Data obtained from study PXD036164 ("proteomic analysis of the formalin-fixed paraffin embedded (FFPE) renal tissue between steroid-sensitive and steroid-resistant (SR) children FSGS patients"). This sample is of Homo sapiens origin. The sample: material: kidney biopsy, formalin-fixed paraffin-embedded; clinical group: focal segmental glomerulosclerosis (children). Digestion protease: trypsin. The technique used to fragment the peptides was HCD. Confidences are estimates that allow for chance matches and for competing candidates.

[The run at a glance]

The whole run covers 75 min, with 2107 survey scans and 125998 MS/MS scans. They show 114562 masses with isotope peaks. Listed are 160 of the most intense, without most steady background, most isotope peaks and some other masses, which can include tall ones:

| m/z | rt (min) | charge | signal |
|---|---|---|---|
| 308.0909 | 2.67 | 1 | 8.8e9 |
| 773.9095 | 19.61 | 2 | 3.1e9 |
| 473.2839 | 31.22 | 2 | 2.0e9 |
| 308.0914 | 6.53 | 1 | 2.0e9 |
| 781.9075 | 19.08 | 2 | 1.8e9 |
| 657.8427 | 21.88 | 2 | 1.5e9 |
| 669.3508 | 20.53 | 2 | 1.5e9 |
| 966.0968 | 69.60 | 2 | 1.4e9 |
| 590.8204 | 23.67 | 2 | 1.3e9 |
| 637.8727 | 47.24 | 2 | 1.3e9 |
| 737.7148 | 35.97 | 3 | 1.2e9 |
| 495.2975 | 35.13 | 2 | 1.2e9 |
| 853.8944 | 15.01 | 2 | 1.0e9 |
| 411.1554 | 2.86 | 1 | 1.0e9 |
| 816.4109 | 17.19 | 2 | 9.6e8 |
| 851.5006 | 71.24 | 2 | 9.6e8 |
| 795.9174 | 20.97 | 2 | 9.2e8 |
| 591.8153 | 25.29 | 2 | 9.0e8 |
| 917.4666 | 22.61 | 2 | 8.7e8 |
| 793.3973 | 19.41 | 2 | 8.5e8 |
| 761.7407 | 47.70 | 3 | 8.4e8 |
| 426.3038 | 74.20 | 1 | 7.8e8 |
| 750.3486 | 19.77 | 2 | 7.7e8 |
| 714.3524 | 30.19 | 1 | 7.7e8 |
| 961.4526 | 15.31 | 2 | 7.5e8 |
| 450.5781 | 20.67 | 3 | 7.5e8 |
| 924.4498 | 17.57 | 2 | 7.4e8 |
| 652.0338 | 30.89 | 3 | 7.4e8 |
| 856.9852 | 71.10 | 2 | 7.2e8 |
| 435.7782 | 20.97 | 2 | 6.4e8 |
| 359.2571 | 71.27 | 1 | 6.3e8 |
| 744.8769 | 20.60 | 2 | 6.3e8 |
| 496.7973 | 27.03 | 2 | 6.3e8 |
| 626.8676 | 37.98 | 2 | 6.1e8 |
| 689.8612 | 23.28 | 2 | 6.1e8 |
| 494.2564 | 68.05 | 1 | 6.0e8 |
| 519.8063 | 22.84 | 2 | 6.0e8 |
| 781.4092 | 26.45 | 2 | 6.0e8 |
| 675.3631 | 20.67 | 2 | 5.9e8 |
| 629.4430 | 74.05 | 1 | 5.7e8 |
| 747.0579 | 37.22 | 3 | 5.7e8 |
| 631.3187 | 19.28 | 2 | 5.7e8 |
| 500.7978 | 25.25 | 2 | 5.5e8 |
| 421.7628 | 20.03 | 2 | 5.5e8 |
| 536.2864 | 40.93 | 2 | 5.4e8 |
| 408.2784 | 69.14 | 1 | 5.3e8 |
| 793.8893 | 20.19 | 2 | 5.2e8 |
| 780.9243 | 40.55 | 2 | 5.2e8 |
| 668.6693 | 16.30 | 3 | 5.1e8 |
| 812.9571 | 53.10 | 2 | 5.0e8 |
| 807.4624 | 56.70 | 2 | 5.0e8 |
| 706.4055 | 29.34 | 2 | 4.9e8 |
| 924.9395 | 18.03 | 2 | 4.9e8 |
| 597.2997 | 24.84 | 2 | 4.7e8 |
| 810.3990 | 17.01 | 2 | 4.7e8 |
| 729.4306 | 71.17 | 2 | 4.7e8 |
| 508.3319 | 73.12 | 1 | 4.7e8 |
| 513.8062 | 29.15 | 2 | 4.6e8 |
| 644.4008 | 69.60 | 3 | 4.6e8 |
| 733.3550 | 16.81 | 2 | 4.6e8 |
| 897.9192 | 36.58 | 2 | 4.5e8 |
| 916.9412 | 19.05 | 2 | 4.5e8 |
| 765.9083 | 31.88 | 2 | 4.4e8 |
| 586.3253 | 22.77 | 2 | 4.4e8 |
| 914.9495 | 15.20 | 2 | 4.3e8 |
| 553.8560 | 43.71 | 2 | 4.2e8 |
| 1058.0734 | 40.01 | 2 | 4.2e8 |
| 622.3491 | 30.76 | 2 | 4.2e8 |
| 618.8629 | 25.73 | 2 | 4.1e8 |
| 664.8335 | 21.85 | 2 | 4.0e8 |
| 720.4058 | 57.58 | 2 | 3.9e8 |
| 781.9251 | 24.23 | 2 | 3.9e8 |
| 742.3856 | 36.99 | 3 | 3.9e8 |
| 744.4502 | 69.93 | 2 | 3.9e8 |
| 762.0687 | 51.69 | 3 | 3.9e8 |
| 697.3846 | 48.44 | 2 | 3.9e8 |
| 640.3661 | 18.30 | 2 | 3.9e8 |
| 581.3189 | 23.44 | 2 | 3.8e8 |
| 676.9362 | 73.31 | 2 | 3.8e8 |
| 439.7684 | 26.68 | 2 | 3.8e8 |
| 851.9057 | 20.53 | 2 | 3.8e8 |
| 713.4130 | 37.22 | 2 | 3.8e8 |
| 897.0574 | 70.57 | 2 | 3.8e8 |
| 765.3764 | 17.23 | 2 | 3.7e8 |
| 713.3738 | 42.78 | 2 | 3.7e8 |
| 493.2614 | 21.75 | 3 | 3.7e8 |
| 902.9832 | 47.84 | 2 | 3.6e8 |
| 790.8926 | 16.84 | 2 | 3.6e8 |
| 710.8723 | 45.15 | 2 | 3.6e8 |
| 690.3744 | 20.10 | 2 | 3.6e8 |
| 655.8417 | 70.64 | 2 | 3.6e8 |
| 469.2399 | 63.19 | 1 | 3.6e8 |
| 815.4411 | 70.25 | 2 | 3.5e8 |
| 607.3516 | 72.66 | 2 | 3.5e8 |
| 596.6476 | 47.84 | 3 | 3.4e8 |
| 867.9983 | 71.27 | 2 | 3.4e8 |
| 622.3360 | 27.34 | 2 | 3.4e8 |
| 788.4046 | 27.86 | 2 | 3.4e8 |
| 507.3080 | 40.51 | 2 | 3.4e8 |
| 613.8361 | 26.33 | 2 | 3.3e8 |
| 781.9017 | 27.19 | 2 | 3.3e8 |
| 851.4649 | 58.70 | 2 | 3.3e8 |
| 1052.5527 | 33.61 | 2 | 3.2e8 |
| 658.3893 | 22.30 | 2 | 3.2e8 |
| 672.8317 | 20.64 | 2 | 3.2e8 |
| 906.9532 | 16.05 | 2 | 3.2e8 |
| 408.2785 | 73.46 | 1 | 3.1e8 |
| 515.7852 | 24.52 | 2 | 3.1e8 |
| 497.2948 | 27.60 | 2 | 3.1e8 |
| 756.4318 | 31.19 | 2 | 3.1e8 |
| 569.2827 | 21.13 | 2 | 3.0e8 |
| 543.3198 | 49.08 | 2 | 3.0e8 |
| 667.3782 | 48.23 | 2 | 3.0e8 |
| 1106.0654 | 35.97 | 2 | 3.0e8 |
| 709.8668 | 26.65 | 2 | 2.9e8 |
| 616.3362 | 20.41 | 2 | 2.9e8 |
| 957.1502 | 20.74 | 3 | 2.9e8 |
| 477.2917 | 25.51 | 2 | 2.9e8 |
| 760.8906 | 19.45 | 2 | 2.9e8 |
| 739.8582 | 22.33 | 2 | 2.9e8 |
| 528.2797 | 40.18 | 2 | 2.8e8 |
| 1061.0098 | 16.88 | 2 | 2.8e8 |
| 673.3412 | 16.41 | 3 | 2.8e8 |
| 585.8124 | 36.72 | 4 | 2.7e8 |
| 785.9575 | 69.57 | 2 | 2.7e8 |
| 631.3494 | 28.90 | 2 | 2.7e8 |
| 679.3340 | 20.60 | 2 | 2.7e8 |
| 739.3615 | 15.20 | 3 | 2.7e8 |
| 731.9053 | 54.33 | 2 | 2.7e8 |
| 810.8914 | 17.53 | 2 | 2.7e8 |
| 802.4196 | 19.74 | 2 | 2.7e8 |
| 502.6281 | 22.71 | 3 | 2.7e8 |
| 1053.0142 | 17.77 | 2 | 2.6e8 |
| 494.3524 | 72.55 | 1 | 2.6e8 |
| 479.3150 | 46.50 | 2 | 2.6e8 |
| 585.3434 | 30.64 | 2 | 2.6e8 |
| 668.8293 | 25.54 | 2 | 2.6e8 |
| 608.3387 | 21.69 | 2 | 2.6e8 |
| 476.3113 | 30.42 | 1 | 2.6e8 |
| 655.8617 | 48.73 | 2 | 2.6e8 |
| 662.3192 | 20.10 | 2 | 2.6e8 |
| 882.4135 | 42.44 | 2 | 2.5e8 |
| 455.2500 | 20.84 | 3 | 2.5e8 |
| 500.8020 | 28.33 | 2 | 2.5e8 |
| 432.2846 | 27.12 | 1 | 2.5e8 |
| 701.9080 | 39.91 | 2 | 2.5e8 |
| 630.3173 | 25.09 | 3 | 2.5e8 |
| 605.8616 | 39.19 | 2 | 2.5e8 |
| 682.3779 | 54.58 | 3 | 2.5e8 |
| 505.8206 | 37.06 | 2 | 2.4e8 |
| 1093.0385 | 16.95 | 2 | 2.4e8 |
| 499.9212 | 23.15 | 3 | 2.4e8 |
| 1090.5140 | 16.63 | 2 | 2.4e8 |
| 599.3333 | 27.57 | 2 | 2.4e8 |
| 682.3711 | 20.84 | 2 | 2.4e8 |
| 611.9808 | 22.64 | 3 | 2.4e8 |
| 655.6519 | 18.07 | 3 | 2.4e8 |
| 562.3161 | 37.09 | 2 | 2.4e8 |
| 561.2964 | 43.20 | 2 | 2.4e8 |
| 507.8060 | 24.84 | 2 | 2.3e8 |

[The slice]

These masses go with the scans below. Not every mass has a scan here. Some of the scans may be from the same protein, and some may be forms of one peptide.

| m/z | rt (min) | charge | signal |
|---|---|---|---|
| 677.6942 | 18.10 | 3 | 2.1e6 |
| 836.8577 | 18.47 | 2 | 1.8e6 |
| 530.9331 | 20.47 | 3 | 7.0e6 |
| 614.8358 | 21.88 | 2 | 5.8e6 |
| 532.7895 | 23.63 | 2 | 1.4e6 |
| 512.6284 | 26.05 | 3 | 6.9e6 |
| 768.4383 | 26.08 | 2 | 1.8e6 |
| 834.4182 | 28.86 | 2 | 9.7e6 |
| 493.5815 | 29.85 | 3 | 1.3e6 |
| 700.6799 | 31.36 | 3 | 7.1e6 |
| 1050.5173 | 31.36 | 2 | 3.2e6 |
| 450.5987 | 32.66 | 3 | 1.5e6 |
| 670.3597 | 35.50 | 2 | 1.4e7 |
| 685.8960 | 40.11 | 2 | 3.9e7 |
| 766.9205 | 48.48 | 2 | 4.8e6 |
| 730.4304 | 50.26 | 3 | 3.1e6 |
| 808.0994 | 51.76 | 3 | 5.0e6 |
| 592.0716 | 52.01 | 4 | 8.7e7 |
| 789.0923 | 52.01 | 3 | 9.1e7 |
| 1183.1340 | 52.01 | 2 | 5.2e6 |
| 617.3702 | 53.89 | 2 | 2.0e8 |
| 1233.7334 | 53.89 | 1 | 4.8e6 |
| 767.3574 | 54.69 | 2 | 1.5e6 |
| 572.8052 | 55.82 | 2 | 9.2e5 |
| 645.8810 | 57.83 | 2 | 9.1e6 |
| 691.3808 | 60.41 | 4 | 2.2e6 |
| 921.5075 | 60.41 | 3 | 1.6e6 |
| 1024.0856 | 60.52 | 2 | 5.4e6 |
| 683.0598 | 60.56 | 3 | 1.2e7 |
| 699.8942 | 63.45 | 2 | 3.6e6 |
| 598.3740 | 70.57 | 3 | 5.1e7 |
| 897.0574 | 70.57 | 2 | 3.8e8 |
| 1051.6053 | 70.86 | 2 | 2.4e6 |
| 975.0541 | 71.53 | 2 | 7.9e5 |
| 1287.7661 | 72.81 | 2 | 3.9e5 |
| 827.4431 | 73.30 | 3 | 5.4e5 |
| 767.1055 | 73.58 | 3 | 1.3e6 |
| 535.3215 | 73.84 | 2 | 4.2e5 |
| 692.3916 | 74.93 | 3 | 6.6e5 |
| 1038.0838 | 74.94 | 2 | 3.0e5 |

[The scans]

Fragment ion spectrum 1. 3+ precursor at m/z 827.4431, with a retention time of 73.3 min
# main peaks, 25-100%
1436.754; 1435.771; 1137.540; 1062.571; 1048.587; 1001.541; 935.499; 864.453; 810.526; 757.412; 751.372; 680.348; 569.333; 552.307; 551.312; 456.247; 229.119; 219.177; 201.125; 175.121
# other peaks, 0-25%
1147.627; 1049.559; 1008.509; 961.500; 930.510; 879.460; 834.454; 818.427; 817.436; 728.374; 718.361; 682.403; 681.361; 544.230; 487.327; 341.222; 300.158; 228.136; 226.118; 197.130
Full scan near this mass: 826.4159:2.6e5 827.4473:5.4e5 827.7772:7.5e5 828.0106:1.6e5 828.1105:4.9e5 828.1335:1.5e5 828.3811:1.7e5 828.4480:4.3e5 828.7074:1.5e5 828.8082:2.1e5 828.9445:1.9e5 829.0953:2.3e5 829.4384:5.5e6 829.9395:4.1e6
Annotated peaks: 751.372 [y6]; 935.499 [y8]; 864.453 [y7]; 1137.540 [b10]; 680.348 [y5]; 1048.587 [y9]; 175.121 [y1]; 879.460 [b8]; 1147.627 [y10]; 1008.509 [b9]
Leading candidate: DPDEPVLLEEPVVLALAEK(fo)YGR
Conf.: possible

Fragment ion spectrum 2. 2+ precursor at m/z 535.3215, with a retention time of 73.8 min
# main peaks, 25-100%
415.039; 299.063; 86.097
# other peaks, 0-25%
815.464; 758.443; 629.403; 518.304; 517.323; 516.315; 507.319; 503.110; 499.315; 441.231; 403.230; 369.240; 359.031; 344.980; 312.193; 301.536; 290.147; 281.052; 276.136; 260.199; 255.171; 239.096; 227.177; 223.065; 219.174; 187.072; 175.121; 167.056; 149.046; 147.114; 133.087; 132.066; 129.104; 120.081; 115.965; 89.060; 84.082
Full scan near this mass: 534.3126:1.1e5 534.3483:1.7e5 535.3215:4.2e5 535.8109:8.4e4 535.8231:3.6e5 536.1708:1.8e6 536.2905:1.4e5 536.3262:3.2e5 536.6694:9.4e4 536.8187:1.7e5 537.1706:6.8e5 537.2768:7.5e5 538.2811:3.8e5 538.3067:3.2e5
Annotated peaks: 86.097 [imm. L/I]; 629.403 [y5]; 175.121 [y1]; 516.315 [y4]; 403.230 [y3]; 120.081 [imm. F]; 758.443 [y6-H2O]; 441.231 [b3]; 290.147 [y2]
Leading candidate: HRFLLLDR
Conf.: confident

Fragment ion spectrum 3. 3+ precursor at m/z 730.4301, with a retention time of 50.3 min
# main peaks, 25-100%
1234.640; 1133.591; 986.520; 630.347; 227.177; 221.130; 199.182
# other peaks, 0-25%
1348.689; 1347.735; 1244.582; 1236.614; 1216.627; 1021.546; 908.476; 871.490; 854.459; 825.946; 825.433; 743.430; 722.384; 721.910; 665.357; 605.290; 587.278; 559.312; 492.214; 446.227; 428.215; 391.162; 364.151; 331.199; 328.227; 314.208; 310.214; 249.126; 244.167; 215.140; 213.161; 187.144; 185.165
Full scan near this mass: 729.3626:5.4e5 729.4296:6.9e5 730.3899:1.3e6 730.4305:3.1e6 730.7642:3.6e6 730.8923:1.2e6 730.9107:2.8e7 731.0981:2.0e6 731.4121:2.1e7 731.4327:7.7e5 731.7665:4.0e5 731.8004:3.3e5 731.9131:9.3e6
Annotated peaks: none
Leading candidate: unidentified

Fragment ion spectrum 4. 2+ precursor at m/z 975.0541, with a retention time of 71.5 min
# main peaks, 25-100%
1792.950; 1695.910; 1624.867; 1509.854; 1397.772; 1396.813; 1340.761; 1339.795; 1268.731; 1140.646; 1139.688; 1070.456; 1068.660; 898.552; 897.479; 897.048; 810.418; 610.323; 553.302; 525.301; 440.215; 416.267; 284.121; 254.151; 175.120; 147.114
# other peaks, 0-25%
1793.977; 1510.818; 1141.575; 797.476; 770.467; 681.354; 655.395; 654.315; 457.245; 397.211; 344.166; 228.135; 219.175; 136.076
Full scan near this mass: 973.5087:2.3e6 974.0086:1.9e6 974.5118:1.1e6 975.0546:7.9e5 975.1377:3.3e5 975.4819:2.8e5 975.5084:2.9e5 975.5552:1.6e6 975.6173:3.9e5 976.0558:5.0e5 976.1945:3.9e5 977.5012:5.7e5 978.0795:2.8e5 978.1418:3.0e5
Annotated peaks: 1396.813 [y14]; 440.215 [b4]; 1139.688 [y11]; 1068.660 [y10]; 1268.731 [y12]; 175.120 [y1]; 553.302 [b5]; 898.552 [y8]; 1339.795 [y13]; 416.267 [y4]; 610.323 [b6]; 1509.854 [y15]; 254.151 [b2]; 1695.910 [y17]; 681.354 [b7]; 397.211 [int PADL]
Leading candidate: (cam)-VPADLGAEAGLQQLLGALR
Conf.: likely

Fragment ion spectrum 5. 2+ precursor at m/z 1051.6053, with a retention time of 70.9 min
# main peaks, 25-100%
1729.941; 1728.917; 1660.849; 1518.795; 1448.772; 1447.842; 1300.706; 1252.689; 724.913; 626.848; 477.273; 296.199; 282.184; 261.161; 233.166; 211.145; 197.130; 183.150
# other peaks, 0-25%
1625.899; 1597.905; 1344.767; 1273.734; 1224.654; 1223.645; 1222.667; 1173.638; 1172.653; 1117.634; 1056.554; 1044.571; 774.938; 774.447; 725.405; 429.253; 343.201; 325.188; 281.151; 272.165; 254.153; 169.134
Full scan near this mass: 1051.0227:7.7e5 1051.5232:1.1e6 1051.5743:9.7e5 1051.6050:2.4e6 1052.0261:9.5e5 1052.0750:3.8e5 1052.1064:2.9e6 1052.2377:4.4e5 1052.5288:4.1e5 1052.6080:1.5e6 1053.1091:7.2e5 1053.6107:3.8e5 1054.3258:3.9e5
Annotated peaks: 261.161 [b2]; 1728.917 [y15]; 233.166 [a2]; 1518.795 [y13]; 477.273 [y4]; 282.184 [int PIA]; 296.199 [int VPV]; 1300.706 [y11]; 1172.653 [y10]; 1625.899 [b14]; 281.151 [y2]; 1044.571 [y9]; 429.253 [int PIAF]
Leading candidate: FLIPIAFQQTNRPVPVVY
Conf.: probable

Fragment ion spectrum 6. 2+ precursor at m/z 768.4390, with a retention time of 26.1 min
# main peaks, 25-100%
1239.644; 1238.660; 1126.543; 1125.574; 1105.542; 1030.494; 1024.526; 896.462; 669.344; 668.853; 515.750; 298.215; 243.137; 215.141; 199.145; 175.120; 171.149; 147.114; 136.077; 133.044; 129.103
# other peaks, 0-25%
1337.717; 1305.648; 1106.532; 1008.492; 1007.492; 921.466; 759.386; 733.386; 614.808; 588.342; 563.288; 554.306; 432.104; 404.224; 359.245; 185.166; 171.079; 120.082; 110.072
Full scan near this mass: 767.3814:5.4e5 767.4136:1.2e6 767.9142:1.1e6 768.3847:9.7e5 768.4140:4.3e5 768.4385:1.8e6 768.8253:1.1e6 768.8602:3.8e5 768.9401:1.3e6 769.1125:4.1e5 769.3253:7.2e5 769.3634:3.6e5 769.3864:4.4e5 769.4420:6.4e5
Annotated peaks: 199.145 [b2]; 1125.574 [y9]; 298.215 [b3]; 175.120 [y1]; 669.344 [y5]; 171.149 [a2]; 243.137 [int EL]; 896.462 [y7]; 215.141 [int IT]; 1238.660 [y10]; 1024.526 [y8]; 554.306 [y4]; 1337.717 [y11]; 110.072 [imm. H]; 1008.492 [y8-NH3 13C]; 563.288 [y9²⁺]; 1007.492 [y8-NH3]
Leading candidate: VVVITQNIDELHR
Conf.: confident

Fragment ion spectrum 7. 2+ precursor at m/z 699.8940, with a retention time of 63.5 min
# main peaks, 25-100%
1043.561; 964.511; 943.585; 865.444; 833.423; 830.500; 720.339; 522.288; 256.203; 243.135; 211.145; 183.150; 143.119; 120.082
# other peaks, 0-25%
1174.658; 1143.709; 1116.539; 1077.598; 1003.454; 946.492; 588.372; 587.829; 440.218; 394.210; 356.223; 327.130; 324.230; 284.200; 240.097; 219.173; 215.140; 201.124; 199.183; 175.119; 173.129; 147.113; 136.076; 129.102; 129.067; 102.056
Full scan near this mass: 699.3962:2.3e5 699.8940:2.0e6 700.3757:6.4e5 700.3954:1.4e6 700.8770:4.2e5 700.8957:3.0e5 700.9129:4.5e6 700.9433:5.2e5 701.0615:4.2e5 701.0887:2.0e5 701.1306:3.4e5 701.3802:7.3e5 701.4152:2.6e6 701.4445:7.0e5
Annotated peaks: 1043.561 [y9]; 243.135 [b2]; 720.339 [y6]; 522.288 [y9²⁺]; 833.423 [y7]; 215.140 [a2]; 356.223 [b3]; 129.102 [y1-H2O]; 147.113 [y1]; 946.492 [y8]; 102.056 [a1]; 324.230 [int IIP]
Leading candidate: (fo)-TIIPLISQC(cam)TPK
Conf.: likely

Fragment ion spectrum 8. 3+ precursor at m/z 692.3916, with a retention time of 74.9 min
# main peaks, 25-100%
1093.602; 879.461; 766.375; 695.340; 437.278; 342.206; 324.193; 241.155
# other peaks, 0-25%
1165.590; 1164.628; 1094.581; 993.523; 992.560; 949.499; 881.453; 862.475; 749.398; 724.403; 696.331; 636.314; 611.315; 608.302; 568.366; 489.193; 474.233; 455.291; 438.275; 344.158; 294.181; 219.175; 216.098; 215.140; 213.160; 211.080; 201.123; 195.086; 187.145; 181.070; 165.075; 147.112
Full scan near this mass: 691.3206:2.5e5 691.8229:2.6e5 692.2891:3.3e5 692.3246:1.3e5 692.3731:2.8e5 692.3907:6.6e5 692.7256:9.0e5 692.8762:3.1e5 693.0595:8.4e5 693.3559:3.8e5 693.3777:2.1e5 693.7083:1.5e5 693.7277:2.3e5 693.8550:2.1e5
Annotated peaks: 324.193 [b3-H2O]; 766.375 [y7]; 437.278 [b4-H2O]; 879.461 [y8]; 695.340 [y6]; 342.206 [b3]; 241.155 [b2]; 1093.602 [y10]; 455.291 [b4]; 1164.628 [y11]; 992.560 [y9]; 568.366 [b5]; 187.145 [int TL-CO]; 215.140 [int TL]; 216.098 [int SQ]; 147.112 [y1]; 201.123 [int VT]; 344.158 [int SQQ]; 294.181 [y2]; 213.160 [a2]; 608.302 [y5]
Leading candidate: (fo)-LVTLISQQATLLASNEAFK
Conf.: probable

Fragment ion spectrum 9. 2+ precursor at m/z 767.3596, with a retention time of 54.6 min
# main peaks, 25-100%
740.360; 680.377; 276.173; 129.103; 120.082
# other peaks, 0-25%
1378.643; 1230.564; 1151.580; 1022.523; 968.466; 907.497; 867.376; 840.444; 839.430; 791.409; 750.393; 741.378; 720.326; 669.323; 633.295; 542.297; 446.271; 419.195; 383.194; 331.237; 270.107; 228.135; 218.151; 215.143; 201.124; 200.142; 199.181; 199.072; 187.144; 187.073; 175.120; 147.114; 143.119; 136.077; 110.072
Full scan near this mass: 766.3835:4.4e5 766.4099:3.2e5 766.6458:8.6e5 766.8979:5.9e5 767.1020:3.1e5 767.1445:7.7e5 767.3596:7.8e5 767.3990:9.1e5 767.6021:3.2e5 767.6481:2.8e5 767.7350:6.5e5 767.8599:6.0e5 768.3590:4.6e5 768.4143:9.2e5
Annotated peaks: 120.082 [imm. F]; 129.103 [a1]; 276.173 [a2]; 633.295 [y5]; 419.195 [b3]; 147.114 [y1]; 720.326 [y6]
Leading candidate: (cam)-VFDFTFSPEEMK
Conf.: possible

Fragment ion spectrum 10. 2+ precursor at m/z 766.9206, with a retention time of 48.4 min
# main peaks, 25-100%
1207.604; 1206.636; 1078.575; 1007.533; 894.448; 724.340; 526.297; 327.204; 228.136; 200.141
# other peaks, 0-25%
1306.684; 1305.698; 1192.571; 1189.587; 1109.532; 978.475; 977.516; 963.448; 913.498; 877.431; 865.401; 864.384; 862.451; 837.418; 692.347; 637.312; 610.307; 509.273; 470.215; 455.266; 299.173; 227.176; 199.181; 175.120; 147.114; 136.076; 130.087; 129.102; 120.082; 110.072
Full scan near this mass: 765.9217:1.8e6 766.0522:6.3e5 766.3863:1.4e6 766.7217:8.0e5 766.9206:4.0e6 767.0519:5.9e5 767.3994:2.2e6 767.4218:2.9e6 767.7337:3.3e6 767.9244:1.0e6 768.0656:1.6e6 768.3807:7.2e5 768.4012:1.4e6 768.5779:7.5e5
Annotated peaks: 894.448 [y8]; 228.136 [b2]; 200.141 [a2]; 1078.575 [y10]; 1007.533 [y9]; 1206.636 [y11]; 724.340 [y6]; 526.297 [b5]; 327.204 [b3]; 120.082 [imm. F]; 1305.698 [y12]; 837.418 [y7]; 175.120 [y1]; 455.266 [b4]; 299.173 [int VQA]; 637.312 [y5]; 509.273 [b5-NH3]
Leading candidate: (cam)-GLVQALGLSNFNSR
Conf.: likely

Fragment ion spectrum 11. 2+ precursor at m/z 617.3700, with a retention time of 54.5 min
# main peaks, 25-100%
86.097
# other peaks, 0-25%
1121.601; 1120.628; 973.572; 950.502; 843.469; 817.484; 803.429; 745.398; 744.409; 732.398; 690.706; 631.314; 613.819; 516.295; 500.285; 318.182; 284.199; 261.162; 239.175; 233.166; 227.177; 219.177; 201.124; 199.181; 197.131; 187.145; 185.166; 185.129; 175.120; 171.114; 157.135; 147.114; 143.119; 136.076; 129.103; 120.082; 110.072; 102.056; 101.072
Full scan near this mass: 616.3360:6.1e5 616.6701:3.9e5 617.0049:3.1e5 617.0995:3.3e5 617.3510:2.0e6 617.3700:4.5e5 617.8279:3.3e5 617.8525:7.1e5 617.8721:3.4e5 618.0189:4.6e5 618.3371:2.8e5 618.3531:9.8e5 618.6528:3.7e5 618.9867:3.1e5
Annotated peaks: 86.097 [imm. L/I]; 120.082 [imm. F]; 233.166 [a2]; 973.572 [y9]; 175.120 [y1]; 817.484 [y7]; 1120.628 [y10]; 500.285 [b5-H2O]; 318.182 [b3]; 261.162 [b2]; 201.124 [int VT]
Leading candidate: IFGVTTLDIVR
Conf.: confident
Looks chimeric with: LAVLPPELAHTTELHVLDVAGNR (4+), giving 185.129 [b2]; 284.199 [b3]; 516.295 [y5]; 631.314 [y6]; 843.469 [y8]

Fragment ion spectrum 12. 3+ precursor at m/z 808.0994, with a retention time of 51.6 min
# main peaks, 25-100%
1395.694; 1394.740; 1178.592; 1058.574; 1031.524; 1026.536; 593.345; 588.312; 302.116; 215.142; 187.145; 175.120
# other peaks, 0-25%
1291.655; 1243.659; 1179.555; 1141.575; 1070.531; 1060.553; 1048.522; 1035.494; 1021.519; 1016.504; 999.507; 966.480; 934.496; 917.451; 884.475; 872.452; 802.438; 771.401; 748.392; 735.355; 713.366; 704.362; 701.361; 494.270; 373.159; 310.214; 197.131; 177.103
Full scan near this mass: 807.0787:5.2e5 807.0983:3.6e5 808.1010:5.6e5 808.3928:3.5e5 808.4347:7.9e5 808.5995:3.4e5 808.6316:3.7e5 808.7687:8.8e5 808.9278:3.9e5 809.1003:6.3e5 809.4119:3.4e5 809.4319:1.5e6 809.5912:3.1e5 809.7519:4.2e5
Annotated peaks: 1394.740 [y13]; 588.312 [b5-H2O]; 215.142 [b2]; 187.145 [a2]; 310.214 [b3-H2O]; 197.131 [b2-H2O]; 771.401 [y6]; 1141.575 [y10]; 1070.531 [y9]; 966.480 [y18²⁺]; 999.507 [y8]; 884.475 [y7]; 748.392 [y14²⁺]
Leading candidate: LTLYDIAHTPGVAADLSH(cam)IETK
Conf.: unlikely

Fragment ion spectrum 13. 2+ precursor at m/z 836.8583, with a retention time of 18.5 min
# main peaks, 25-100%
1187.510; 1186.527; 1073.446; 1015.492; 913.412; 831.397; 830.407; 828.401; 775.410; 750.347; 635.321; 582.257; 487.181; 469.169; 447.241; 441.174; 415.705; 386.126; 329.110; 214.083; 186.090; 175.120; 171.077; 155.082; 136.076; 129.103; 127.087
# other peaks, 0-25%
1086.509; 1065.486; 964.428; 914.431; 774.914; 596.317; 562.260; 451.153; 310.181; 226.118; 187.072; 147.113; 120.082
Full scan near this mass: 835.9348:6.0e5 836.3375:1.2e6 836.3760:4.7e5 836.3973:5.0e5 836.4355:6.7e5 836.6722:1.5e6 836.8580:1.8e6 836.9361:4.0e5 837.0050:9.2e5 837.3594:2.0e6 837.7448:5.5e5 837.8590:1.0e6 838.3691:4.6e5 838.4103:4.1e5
Annotated peaks: 1073.446 [y8]; 469.169 [b5-H2O]; 913.412 [y7]; 214.083 [b2]; 1186.527 [y9]; 329.110 [b3]; 136.076 [imm. Y]; 635.321 [y5]; 129.103 [y1-H2O]; 487.181 [b5]; 750.347 [y6]; 386.126 [b4]; 447.241 [y3]; 186.090 [a2]; 582.257 [b6-H2O]; 441.174 [int DSTH]; 187.072 [int AD]; 147.113 [y1]; 310.181 [y2]
Leading candidate: (fo)-NADGTIC(cam)YDSTHYK
Conf.: probable

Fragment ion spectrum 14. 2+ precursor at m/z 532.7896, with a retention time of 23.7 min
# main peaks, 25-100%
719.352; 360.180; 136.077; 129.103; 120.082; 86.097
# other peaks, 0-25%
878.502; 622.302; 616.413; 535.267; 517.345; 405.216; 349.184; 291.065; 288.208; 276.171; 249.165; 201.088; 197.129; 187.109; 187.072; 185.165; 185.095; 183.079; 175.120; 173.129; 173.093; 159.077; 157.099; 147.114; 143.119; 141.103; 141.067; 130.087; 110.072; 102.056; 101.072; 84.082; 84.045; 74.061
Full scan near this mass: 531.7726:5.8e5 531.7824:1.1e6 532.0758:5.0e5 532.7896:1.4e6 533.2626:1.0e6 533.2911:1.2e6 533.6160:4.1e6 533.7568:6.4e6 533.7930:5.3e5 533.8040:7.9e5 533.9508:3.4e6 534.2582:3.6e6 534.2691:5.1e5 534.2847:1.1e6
Annotated peaks: 86.097 [imm. L/I]; 120.082 [imm. F]; 129.103 [y1-H2O]; 84.082 [imm. K-NH3]; 102.056 [imm. E]; 147.114 [y1]; 84.045 [imm. E-H2O]; 159.077 [a2]; 187.072 [b2]; 74.061 [imm. T]; 130.087 [y1-NH3]; 878.502 [y7]; 616.413 [y5]
Leading candidate: GEDFVK(fo)TLK
Conf.: likely

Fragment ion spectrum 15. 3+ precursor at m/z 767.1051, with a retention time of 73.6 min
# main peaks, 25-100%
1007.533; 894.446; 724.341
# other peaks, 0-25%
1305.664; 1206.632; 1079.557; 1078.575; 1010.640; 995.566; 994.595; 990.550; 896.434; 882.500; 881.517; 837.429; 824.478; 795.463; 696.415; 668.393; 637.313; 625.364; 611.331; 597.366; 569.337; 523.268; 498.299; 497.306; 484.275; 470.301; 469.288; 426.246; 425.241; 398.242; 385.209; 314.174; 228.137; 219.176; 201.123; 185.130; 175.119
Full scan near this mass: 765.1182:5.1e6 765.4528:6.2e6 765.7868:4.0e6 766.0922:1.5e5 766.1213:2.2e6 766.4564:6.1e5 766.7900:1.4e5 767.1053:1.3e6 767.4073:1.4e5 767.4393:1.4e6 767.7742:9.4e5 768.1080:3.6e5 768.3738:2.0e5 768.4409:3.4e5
Annotated peaks: 894.446 [y8]; 724.341 [y6]; 1007.533 [y9]; 1078.575 [y10]; 498.299 [b5]; 637.313 [y5]; 1206.632 [y11]; 185.130 [b2]; 837.429 [y7]; 385.209 [b4]; 314.174 [b3]; 597.366 [b6]; 881.517 [b9]; 994.595 [b10]; 470.301 [a5]; 668.393 [b7]; 228.137 [int AK(fo)]; 175.119 [y1]; 824.478 [b8]; 398.242 [int AK(fo)GL]; 523.268 [y4]; 201.123 [int LS]
Leading candidate: ALEALVAK(fo)GLVQALGLSNFNSR
Conf.: probable

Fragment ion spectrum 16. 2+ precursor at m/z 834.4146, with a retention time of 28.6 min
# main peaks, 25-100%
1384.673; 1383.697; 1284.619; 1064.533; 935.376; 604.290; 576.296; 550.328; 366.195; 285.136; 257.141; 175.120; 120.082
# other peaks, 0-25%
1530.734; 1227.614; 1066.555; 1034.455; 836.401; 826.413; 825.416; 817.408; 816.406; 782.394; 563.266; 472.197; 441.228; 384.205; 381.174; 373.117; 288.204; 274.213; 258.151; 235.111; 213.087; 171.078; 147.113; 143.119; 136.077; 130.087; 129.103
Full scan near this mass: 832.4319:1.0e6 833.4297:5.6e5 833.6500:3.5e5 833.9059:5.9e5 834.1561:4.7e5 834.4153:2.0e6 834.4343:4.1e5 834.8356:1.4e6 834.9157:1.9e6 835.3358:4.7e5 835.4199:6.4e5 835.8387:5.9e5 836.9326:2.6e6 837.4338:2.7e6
Annotated peaks: 285.136 [b2]; 1064.533 [y9]; 257.141 [a2]; 366.195 [b3-H2O]; 1383.697 [y12]; 1284.619 [y11]; 120.082 [imm. F]; 604.290 [b5]; 550.328 [y4]; 576.296 [a5]; 129.103 [y1-H2O]; 384.205 [b3]; 136.077 [imm. Y]; 825.416 [prec-H2O²⁺]; 441.228 [b4]; 147.113 [y1]; 1227.614 [y10]; 130.087 [y1-NH3]
Leading candidate: HFVGYPTNSDFE(me)LK
Conf.: possible

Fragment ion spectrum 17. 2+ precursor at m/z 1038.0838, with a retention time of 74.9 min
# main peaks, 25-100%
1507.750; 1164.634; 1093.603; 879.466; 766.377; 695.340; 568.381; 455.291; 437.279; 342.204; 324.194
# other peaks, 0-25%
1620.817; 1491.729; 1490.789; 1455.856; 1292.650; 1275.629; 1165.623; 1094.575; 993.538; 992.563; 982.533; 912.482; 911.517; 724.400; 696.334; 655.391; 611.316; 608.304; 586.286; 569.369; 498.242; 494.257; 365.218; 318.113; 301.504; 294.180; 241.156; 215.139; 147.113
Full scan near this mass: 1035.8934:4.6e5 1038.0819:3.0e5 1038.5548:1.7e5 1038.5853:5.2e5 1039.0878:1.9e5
The same neutral mass as scan 8, at another charge and at about the same time. Recurring here: that scan's y1, y2, y5, y6, y7, y8, y10 and y11.
Annotated peaks: 437.279 [b4-H2O]; 324.194 [b3-H2O]; 455.291 [b4]; 1507.750 [y14]; 342.204 [b3]; 568.381 [b5]; 766.377 [y7]; 879.466 [y8]; 695.340 [y6]; 1164.634 [y11]; 1093.603 [y10]; 241.156 [b2]; 655.391 [b6]; 608.304 [y5]; 294.180 [y2]; 215.139 [int TL]; 365.218 [y3]; 911.517 [b8]; 147.113 [y1]; 494.257 [y4]
Leading candidate: (fo)-LVTLISQQATLLASNEAFK
Conf.: probable

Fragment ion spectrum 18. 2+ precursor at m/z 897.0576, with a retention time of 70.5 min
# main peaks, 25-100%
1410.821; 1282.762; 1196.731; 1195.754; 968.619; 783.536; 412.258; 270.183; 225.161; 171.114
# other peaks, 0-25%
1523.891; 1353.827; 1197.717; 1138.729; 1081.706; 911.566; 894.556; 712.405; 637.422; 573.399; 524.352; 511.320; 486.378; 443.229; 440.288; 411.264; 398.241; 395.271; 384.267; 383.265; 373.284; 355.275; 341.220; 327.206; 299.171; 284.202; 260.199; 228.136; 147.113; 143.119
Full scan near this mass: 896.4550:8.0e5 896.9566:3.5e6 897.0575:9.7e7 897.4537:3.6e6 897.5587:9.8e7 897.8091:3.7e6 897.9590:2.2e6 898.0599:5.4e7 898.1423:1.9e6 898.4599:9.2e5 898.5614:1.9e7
Annotated peaks: 270.183 [b3]; 783.536 [y7]; 171.114 [b2]; 968.619 [y9]; 1410.821 [y15]; 1282.762 [y13]; 1195.754 [y12]; 341.220 [int AVLG]; 1138.729 [y11]; 1353.827 [y14]; 573.399 [y5]; 299.171 [int IGQ]; 373.284 [y3]; 511.320 [b6]; 260.199 [y2]; 1081.706 [y10]; 712.405 [b9]; 143.119 [a2]; 355.275 [y3-H2O]; 440.288 [b5]; 383.265 [b4]; 228.136 [int GGI]; 147.113 [y1]; 894.556 [y8-NH3]; 411.264 [int PLSL]
Leading candidate: VAVLGASGGIGQPLSLLLK
Conf.: confident

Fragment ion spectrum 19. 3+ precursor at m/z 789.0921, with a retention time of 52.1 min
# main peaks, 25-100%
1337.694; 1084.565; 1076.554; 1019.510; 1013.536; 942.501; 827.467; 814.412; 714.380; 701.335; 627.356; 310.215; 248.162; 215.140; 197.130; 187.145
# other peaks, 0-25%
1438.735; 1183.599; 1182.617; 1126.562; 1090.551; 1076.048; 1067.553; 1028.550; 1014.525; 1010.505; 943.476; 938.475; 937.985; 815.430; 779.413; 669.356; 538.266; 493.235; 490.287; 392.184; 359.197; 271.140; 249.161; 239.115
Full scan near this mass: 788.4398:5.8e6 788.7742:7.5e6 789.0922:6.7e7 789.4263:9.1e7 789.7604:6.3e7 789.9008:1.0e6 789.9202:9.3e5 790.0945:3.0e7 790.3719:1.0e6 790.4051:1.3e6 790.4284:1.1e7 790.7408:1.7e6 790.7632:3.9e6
Annotated peaks: 1337.694 [y13]; 187.145 [a2]; 215.140 [b2]; 310.215 [b3-H2O]; 1084.565 [y10]; 714.380 [y6]; 1013.536 [y9]; 942.501 [y8]; 197.130 [b2-H2O]; 1076.554 [y20²⁺ 13C]; 827.467 [y7]; 1019.510 [y19²⁺]; 627.356 [y5]; 248.162 [y2]; 938.475 [b18²⁺]; 1438.735 [y14]; 815.430 [y16-NH3²⁺]; 1076.048 [y20²⁺]; 1010.505 [y19-H2O²⁺]; 1028.550 [b9]; 239.115 [int HT]; 392.184 [int LYD]; 937.985 [y18²⁺]; 1067.553 [y10-NH3]; 490.287 [y4]; 669.356 [y13²⁺]; 1126.562 [y21²⁺]; 779.413 [y15-H2O²⁺]; 1182.617 [b11]; 359.197 [y3-H2O]
Leading candidate: LTLYDIAHTPGVAADLSHIETK
Conf.: confident

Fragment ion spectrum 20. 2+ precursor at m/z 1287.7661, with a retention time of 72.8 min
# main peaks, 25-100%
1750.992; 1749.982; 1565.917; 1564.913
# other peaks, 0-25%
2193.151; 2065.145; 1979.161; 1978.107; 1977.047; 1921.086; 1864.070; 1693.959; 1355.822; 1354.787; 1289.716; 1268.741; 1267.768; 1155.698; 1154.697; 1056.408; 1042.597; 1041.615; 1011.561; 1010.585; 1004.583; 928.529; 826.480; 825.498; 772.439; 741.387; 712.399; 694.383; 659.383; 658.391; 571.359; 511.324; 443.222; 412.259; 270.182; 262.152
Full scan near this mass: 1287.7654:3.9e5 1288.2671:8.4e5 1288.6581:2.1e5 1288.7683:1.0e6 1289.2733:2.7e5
Compared with scan 18, the neutral mass is about 781.42 Da heavier. Shared peaks include scan 18's b3, b6 and b9. Moved by the same mass: scan 18's y1 to 928.529 (y8 here), y2 to 1041.615 (y9 here), y3 to 1154.697 (y10 here), y5 to 1354.787 (y12 here).
Annotated peaks: 1565.917 [y14 13C]; 1564.913 [y14]; 772.439 [y7]; 1289.716 [b15-H2O]; 928.529 [y8]; 1041.615 [y9]; 262.152 [y2]; 571.359 [y5]; 712.399 [b9]; 1155.698 [y10 13C]; 1354.787 [y12]; 1154.697 [y10]; 270.182 [b3]; 1042.597 [b22-NH3²⁺]; 658.391 [y6]; 825.498 [b10]; 511.324 [b6]; 1267.768 [y11]; 694.383 [b9-H2O]
Leading candidate: VAVLGASGGIGQPLSLLLK(fo)NSPLVSR
Conf.: probable

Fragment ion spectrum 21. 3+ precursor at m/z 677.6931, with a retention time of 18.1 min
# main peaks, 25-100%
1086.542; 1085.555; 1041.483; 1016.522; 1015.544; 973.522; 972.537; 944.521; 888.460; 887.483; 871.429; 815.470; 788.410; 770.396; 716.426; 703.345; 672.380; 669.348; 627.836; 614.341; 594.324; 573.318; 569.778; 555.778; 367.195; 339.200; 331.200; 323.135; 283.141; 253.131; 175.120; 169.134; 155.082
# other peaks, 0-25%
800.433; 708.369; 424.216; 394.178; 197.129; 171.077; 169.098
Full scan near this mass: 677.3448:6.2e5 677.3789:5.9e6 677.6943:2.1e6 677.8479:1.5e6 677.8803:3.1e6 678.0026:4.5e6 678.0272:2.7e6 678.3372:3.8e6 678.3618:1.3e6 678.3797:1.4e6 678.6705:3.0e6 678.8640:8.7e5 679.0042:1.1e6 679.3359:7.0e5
Annotated peaks: 573.318 [y5]; 887.483 [b9]; 672.380 [y6]; 175.120 [y1]; 1016.522 [y9]; 788.410 [b8]; 770.396 [b8-H2O]; 1015.544 [b10]; 155.082 [b2-H2O]; 614.341 [b6]; 800.433 [y7]
Leading candidate: TAK(me)DALSSVQESQVAQQAR
Conf.: unlikely
Could also be: TAKD(me)ALSSVQESQVAQQAR (unlikely)
The peaks do not settle the modification site.

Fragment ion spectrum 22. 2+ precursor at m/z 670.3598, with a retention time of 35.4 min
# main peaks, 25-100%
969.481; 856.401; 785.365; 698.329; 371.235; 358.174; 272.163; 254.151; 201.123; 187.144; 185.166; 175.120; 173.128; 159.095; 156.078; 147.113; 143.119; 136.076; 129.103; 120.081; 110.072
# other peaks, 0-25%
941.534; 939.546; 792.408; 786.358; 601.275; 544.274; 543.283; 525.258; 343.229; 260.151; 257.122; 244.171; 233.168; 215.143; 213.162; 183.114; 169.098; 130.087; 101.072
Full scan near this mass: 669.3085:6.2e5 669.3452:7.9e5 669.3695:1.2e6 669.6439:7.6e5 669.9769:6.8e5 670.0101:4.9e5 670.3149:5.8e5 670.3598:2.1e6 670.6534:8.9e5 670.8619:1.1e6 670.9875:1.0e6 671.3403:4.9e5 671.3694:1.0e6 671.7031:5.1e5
Annotated peaks: 254.151 [b3-H2O]; 698.329 [y6]; 272.163 [b3]; 785.365 [y7]; 110.072 [imm. H]; 159.095 [imm. W]; 969.481 [y9]; 856.401 [y8]; 371.235 [b4]; 358.174 [y3]; 156.078 [y1]; 185.166 [int IV-CO]; 213.162 [int IV]; 257.122 [y2]; 601.275 [y5]; 244.171 [a3]
Leading candidate: GTIVLASPGWTTH
Conf.: confident

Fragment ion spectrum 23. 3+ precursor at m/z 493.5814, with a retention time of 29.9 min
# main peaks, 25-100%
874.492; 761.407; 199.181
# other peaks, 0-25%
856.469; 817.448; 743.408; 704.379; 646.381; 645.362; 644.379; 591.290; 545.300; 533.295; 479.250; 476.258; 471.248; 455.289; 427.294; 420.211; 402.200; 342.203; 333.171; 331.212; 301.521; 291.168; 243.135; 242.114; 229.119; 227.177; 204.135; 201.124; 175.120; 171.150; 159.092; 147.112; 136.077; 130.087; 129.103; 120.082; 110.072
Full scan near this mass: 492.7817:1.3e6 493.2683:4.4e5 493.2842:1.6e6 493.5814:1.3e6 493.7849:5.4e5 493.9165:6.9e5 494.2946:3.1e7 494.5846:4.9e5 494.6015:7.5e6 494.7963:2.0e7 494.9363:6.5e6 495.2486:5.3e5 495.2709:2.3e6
Annotated peaks: none
Leading candidate: unassigned
A peptide near this m/z would explain some peaks: ILDLIESGK (2+), giving 147.112 [y1]; 204.135 [y2]; 227.177 [b2]; 291.168 [y3]; 342.203 [b3]; 420.211 [y4]; 455.289 [b4]; 533.295 [y5]; 646.381 [y6]; 761.407 [y7]; 874.492 [y8]

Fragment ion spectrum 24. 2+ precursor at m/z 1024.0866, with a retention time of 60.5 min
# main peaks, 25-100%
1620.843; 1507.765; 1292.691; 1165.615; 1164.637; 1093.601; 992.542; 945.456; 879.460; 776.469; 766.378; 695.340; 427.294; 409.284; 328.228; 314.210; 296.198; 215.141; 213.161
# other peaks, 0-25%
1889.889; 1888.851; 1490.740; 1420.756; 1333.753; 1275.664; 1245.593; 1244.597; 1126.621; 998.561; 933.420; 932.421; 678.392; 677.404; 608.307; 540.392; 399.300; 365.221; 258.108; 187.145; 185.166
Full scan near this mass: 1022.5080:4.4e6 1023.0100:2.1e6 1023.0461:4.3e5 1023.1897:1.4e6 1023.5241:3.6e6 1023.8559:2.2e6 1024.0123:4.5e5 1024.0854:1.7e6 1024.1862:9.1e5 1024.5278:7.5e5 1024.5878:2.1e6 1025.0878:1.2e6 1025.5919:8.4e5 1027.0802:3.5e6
Against scan 8, this peptide measures about 27.99 Da lighter. Recurring here: scan 8's y5, y6, y7, y8, y9, y10 and y11. Moved by the same mass: that scan's b2 to 213.161, b3 to 314.210, b4 to 427.294.
Annotated peaks: 314.210 [b3]; 766.378 [y7]; 409.284 [b4-H2O]; 879.460 [y8]; 296.198 [b3-H2O]; 427.294 [b4]; 1164.637 [y11]; 695.340 [y6]; 1093.601 [y10]; 213.161 [b2]; 992.542 [y9]; 1292.691 [y12]; 215.141 [int TL]; 328.228 [int TLI]; 399.300 [a4]; 185.166 [a2]; 1420.756 [y13]; 608.307 [y5]; 1275.664 [y12-NH3]; 1490.740 [y14-NH3]; 365.221 [y3]; 187.145 [int TL-CO]
Leading candidate: LVTLISQQATLLASNEAFK
Conf.: confident

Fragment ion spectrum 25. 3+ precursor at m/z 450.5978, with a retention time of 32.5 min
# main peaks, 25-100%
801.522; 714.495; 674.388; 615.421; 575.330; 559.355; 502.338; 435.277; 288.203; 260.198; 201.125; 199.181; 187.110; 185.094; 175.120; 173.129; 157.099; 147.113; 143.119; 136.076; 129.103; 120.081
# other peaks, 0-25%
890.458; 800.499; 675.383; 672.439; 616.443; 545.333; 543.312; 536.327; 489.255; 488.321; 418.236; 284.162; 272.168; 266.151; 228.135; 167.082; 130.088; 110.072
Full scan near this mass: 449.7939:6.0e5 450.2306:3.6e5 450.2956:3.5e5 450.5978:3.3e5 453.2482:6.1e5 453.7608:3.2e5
Annotated peaks: 173.129 [a2]; 129.103 [y1-H2O]; 147.113 [y1]; 260.198 [y2]; 136.076 [imm. Y]; 201.125 [b2]; 575.330 [y10²⁺]; 130.088 [y1-NH3]; 545.333 [y5]
Leading candidate: SIYIQSIGDILK
Conf.: likely
Could also be: SIRYGREVELK (unlikely)
The fragments do not clearly separate these candidates.
Looks chimeric with: VGALASLIR (2+), giving 157.099 [b2]; 175.120 [y1]; 228.135 [b3]; 288.203 [y2]; 488.321 [y4]; 559.355 [y5]; 800.499 [y8]

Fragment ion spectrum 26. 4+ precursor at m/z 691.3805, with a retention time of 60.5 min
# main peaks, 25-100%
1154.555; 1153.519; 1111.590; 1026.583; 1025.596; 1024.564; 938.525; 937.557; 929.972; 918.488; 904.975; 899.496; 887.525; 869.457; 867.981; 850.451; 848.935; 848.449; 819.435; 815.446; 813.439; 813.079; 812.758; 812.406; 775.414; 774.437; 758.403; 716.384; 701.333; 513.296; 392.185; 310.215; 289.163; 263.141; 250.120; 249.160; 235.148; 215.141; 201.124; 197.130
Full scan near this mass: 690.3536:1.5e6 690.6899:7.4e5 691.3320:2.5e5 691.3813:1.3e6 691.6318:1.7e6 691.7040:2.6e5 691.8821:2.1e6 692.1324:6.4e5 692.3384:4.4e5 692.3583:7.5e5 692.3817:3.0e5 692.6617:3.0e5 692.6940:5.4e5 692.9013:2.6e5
Annotated peaks: 215.141 [b2]; 867.981 [y17²⁺]; 887.525 [y8]; 774.437 [y7]; 197.130 [b2-H2O]; 1111.590 [y10]; 1024.564 [y9]; 918.488 [y18²⁺]; 310.215 [b3-H2O]; 819.435 [y16²⁺]
Leading candidate: LTLYDIAHTPGVAADLSHIETK(fo)AAVK
Conf.: unlikely

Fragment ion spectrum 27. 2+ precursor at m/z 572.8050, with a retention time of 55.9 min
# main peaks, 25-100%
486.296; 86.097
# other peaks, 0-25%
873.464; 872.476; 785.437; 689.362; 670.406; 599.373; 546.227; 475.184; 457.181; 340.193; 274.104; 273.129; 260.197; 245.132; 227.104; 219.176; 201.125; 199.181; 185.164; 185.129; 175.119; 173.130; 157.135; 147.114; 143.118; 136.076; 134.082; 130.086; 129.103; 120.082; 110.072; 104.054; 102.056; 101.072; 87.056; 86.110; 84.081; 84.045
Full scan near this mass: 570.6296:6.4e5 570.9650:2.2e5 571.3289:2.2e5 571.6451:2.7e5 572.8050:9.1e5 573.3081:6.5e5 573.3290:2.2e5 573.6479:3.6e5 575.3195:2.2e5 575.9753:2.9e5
Annotated peaks: 86.097 [imm. L/I]; 486.296 [y4]; 273.129 [b2]; 872.476 [y8]; 260.197 [y2]; 129.103 [y1-H2O]; 201.125 [int IS]; 227.104 [int PE]; 147.114 [y1]; 84.081 [imm. K-NH3]; 274.104 [int SDA]; 457.181 [b4-H2O]; 670.406 [y6]; 785.437 [y7]; 84.045 [imm. E-H2O]; 245.132 [a2]; 130.086 [y1-NH3]; 599.373 [y5]; 102.056 [imm. E]; 104.054 [imm. M]; 157.135 [int AI-CO]; 475.184 [b4]; 185.129 [int AI]; 173.130 [int IS-CO]; 546.227 [b5]
Leading candidate: (fo)-MISDAIPELK
Conf.: probable

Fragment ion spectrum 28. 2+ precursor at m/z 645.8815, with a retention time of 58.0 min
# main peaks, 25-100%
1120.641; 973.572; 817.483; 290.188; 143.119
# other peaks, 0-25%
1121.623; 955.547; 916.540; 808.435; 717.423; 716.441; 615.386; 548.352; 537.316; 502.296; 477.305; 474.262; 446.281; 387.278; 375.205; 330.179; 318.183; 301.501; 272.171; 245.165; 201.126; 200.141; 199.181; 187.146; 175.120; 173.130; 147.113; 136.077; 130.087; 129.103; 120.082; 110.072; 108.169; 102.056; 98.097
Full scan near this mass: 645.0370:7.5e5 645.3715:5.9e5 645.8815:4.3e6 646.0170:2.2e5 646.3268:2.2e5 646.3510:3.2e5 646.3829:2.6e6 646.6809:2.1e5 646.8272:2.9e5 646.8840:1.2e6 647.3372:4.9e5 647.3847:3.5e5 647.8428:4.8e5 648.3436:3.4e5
Compared with scan 11, the neutral mass is about 57.02 Da heavier. Shared peaks include that scan's y1, y7, y9 and y10. Moved by the same mass: scan 11's b2 to 318.183, b3 to 375.205.
Annotated peaks: 143.119 [a1]; 973.572 [y9]; 290.188 [a2]; 817.483 [y7]; 1120.641 [y10]; 375.205 [b3]; 120.082 [imm. F]; 175.120 [y1]; 387.278 [y3]; 716.441 [y6]; 318.183 [b2]; 916.540 [y8]; 615.386 [y5]; 173.130 [int VT-CO]; 502.296 [y4]; 201.126 [int VT]
Leading candidate: (cam)-IFGVTTLDIVR
Conf.: probable

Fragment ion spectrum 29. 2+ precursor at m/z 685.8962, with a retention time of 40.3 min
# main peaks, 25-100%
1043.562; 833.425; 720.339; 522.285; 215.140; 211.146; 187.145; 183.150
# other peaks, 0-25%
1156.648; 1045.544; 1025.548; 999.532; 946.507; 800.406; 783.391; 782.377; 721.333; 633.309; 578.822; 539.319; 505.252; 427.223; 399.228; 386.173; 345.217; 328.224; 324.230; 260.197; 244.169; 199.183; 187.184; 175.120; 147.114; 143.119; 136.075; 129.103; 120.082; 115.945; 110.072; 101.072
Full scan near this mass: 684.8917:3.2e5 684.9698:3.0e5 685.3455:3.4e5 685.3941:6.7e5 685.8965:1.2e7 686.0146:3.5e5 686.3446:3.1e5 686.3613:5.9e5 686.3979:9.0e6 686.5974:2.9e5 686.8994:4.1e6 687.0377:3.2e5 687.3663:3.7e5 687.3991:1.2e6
Annotated peaks: 215.140 [b2]; 1043.562 [y9]; 187.145 [a2]; 522.285 [y9²⁺]; 833.425 [y7]; 720.339 [y6]; 211.146 [int IP]; 183.150 [int IP-CO]; 946.507 [y8]; 244.169 [y2]; 324.230 [int IIP]; 1156.648 [y10]; 129.103 [y1-H2O]; 328.224 [b3]; 578.822 [y10²⁺]; 633.309 [y5]; 505.252 [y4]; 147.114 [y1]; 101.072 [imm. Q]; 539.319 [int PLISQ]; 1025.548 [y9-H2O]; 345.217 [y3]
Leading candidate: TIIPLISQC(cam)TPK
Conf.: confident

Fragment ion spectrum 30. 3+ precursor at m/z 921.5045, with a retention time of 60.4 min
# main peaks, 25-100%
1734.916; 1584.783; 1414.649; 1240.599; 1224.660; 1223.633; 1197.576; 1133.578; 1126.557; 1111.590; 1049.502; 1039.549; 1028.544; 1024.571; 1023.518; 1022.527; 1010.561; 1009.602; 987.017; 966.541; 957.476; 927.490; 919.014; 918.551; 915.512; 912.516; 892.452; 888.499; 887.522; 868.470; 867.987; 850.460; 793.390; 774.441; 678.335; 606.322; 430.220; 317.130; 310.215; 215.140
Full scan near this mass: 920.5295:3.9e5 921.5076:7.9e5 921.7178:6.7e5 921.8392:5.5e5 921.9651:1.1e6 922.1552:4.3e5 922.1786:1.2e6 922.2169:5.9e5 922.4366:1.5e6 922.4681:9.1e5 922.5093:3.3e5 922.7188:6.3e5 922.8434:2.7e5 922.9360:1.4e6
Annotated peaks: 867.987 [y17²⁺]; 774.441 [y7]; 887.522 [y8]; 1028.544 [b9]; 1111.590 [y10]; 310.215 [b3-H2O]; 987.017 [y19²⁺]; 1734.916 [y17]; 1022.527 [y20²⁺]; 606.322 [b5]; 1024.571 [y9]; 1223.633 [b23²⁺]; 215.140 [b2]; 927.490 [b8]
Leading candidate: LTLYDIAHTPGVAADLSHIETK(fo)AAVK
Conf.: unlikely

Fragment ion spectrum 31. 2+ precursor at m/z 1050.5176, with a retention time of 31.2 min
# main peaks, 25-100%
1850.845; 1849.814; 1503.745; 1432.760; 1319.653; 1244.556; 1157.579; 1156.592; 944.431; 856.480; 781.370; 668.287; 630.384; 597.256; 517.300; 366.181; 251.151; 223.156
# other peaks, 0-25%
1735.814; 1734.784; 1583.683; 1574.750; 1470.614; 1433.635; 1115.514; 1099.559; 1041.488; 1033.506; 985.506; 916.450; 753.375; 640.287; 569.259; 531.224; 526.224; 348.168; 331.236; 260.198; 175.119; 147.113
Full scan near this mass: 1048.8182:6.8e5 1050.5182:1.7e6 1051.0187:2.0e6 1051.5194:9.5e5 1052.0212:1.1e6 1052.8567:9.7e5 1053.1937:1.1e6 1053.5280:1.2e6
Annotated peaks: 223.156 [a2]; 781.370 [b7]; 668.287 [b6]; 1319.653 [y12]; 856.480 [y8]; 251.151 [b2]; 1156.592 [y11]; 1244.556 [b11]; 944.431 [b8]; 517.300 [y5]; 597.256 [b5]; 366.181 [b3]; 630.384 [y6]; 753.375 [a7]; 348.168 [b3-H2O]; 147.113 [y1]; 1115.514 [b10]; 331.236 [y3]; 260.198 [y2]; 640.287 [a6]; 1099.559 [y10]
Leading candidate: HIDC(cam)AAIYGNEPEIGEALK
Conf.: confident

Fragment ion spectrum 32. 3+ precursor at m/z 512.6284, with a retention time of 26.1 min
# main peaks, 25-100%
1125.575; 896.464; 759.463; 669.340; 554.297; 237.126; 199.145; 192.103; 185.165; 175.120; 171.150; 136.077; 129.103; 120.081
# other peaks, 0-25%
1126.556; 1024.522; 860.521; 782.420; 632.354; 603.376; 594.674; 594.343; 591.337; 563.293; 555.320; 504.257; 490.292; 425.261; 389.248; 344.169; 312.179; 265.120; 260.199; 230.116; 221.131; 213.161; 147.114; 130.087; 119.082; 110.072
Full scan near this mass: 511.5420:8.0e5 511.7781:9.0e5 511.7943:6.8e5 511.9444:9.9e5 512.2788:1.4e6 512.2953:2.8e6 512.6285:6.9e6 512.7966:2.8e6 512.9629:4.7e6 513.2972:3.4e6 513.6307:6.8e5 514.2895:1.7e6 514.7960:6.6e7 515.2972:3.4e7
The same neutral mass as scan 6, at another charge and at about the same time. Shared peaks include that scan's b2, y1, y5, y7, y8, y9 and y9²⁺.
Annotated peaks: 171.150 [a2]; 199.145 [b2]; 669.340 [y5]; 185.165 [int VI-CO]; 896.464 [y7]; 1125.575 [y9]; 175.120 [y1]; 213.161 [int VI]; 230.116 [int TQ]; 782.420 [y6]; 563.293 [y9²⁺]; 1024.522 [y8]; 110.072 [imm. H]; 425.261 [y3]; 312.179 [y2]
Leading candidate: VVVITQNIDELHR
Conf.: confident

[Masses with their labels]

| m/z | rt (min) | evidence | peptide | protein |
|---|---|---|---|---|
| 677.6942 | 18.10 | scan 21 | TAK(me)DALSSVQESQVAQQAR (only a guess) | APOC3, if the peptide is right |
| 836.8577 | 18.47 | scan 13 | (fo)-NADGTIC(cam)YDSTHYK | AKR1A1 |
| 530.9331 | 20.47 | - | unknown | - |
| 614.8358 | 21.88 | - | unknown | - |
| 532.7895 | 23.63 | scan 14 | GEDFVK(fo)TLK (uncertain) | MDH2, if the peptide is right |
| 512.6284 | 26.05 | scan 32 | VVVITQNIDELHR | SIRT5 |
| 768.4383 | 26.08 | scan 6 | VVVITQNIDELHR | SIRT5 |
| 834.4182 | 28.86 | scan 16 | HFVGYPTNSDFE(me)LK (only a guess) | PTGR1, if the peptide is right |
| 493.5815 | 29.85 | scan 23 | unknown | - |
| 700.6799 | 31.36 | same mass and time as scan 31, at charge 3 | HIDC(cam)AAIYGNEPEIGEALK | AKR1A1 |
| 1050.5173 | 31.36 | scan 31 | HIDC(cam)AAIYGNEPEIGEALK | AKR1A1 |
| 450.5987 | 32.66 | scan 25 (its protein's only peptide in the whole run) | SIYIQSIGDILK (uncertain) | AMZ2, if the peptide is right (rests on one peptide) |
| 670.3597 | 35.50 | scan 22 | GTIVLASPGWTTH | PTGR1 |
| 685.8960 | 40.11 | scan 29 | TIIPLISQC(cam)TPK | MDH2 |
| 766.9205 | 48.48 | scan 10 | (cam)-GLVQALGLSNFNSR (uncertain) | AKR1A1, if the peptide is right |
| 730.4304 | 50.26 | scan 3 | unknown | - |
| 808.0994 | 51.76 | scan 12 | LTLYDIAHTPGVAADLSH(cam)IETK (only a guess) | MDH2, if the peptide is right |
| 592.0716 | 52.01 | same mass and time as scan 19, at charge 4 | LTLYDIAHTPGVAADLSHIETK | MDH2 |
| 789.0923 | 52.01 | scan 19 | LTLYDIAHTPGVAADLSHIETK | MDH2 |
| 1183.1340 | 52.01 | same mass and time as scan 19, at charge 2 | LTLYDIAHTPGVAADLSHIETK | MDH2 |
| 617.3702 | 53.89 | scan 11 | IFGVTTLDIVR | MDH2 |
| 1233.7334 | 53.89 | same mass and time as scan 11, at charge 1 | IFGVTTLDIVR | MDH2 |
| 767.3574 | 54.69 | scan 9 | (cam)-VFDFTFSPEEMK (only a guess) | AKR1A1, if the peptide is right |
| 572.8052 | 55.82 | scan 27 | (fo)-MISDAIPELK | MDH2 |
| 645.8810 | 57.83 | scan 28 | (cam)-IFGVTTLDIVR | MDH2 |
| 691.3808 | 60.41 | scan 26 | LTLYDIAHTPGVAADLSHIETK(fo)AAVK (only a guess) | MDH2, if the peptide is right |
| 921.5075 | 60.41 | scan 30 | LTLYDIAHTPGVAADLSHIETK(fo)AAVK (only a guess) | MDH2, if the peptide is right |
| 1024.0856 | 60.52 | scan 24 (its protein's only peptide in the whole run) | LVTLISQQATLLASNEAFK | BCAP31 (rests on one peptide) |
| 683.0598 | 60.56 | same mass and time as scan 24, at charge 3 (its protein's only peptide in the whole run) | LVTLISQQATLLASNEAFK | BCAP31 (rests on one peptide) |
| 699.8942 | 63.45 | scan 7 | (fo)-TIIPLISQC(cam)TPK (uncertain) | MDH2, if the peptide is right |
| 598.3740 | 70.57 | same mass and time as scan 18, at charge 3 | VAVLGASGGIGQPLSLLLK | MDH2 |
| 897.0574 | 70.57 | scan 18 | VAVLGASGGIGQPLSLLLK | MDH2 |
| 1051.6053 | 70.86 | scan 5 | FLIPIAFQQTNRPVPVVY | FRAS1 |
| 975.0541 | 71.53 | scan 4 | (cam)-VPADLGAEAGLQQLLGALR (uncertain) | SPR, if the peptide is right |
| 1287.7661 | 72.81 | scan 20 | VAVLGASGGIGQPLSLLLK(fo)NSPLVSR | MDH2 |
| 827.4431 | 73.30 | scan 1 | DPDEPVLLEEPVVLALAEK(fo)YGR (only a guess) | AKR1A1, if the peptide is right |
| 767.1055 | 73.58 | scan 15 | ALEALVAK(fo)GLVQALGLSNFNSR | AKR1A1 |
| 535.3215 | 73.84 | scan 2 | HRFLLLDR | FRAS1 |
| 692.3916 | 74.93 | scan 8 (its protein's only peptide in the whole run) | (fo)-LVTLISQQATLLASNEAFK | BCAP31 (rests on one peptide) |
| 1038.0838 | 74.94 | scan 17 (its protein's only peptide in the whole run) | (fo)-LVTLISQQATLLASNEAFK | BCAP31 (rests on one peptide) |

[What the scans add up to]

- Scans 2 and 5: 2 peptides of Extracellular matrix organizing protein FRAS1 (FRAS1, Q86XX4). These scans cover residues 3639-3656 and 3757-3764 of its 4008 residues.
- Scans 11, 18, 19, 20, 27, 28 and 29: 6 peptides of Malate dehydrogenase, mitochondrial (MDH2, P40926). These scans cover residues 27-74, 166-176, 204-215 and 315-324 of its 338 residues. Scans 7, 12, 14, 26 and 30 may belong here too.
- Scans 13, 15 and 31: 3 peptides of Aldo-keto reductase family 1 member A1 (AKR1A1, P14550). These scans cover residues 43-61, 128-141 and 146-167 of its 325 residues. Scans 1, 9 and 10 may belong here too.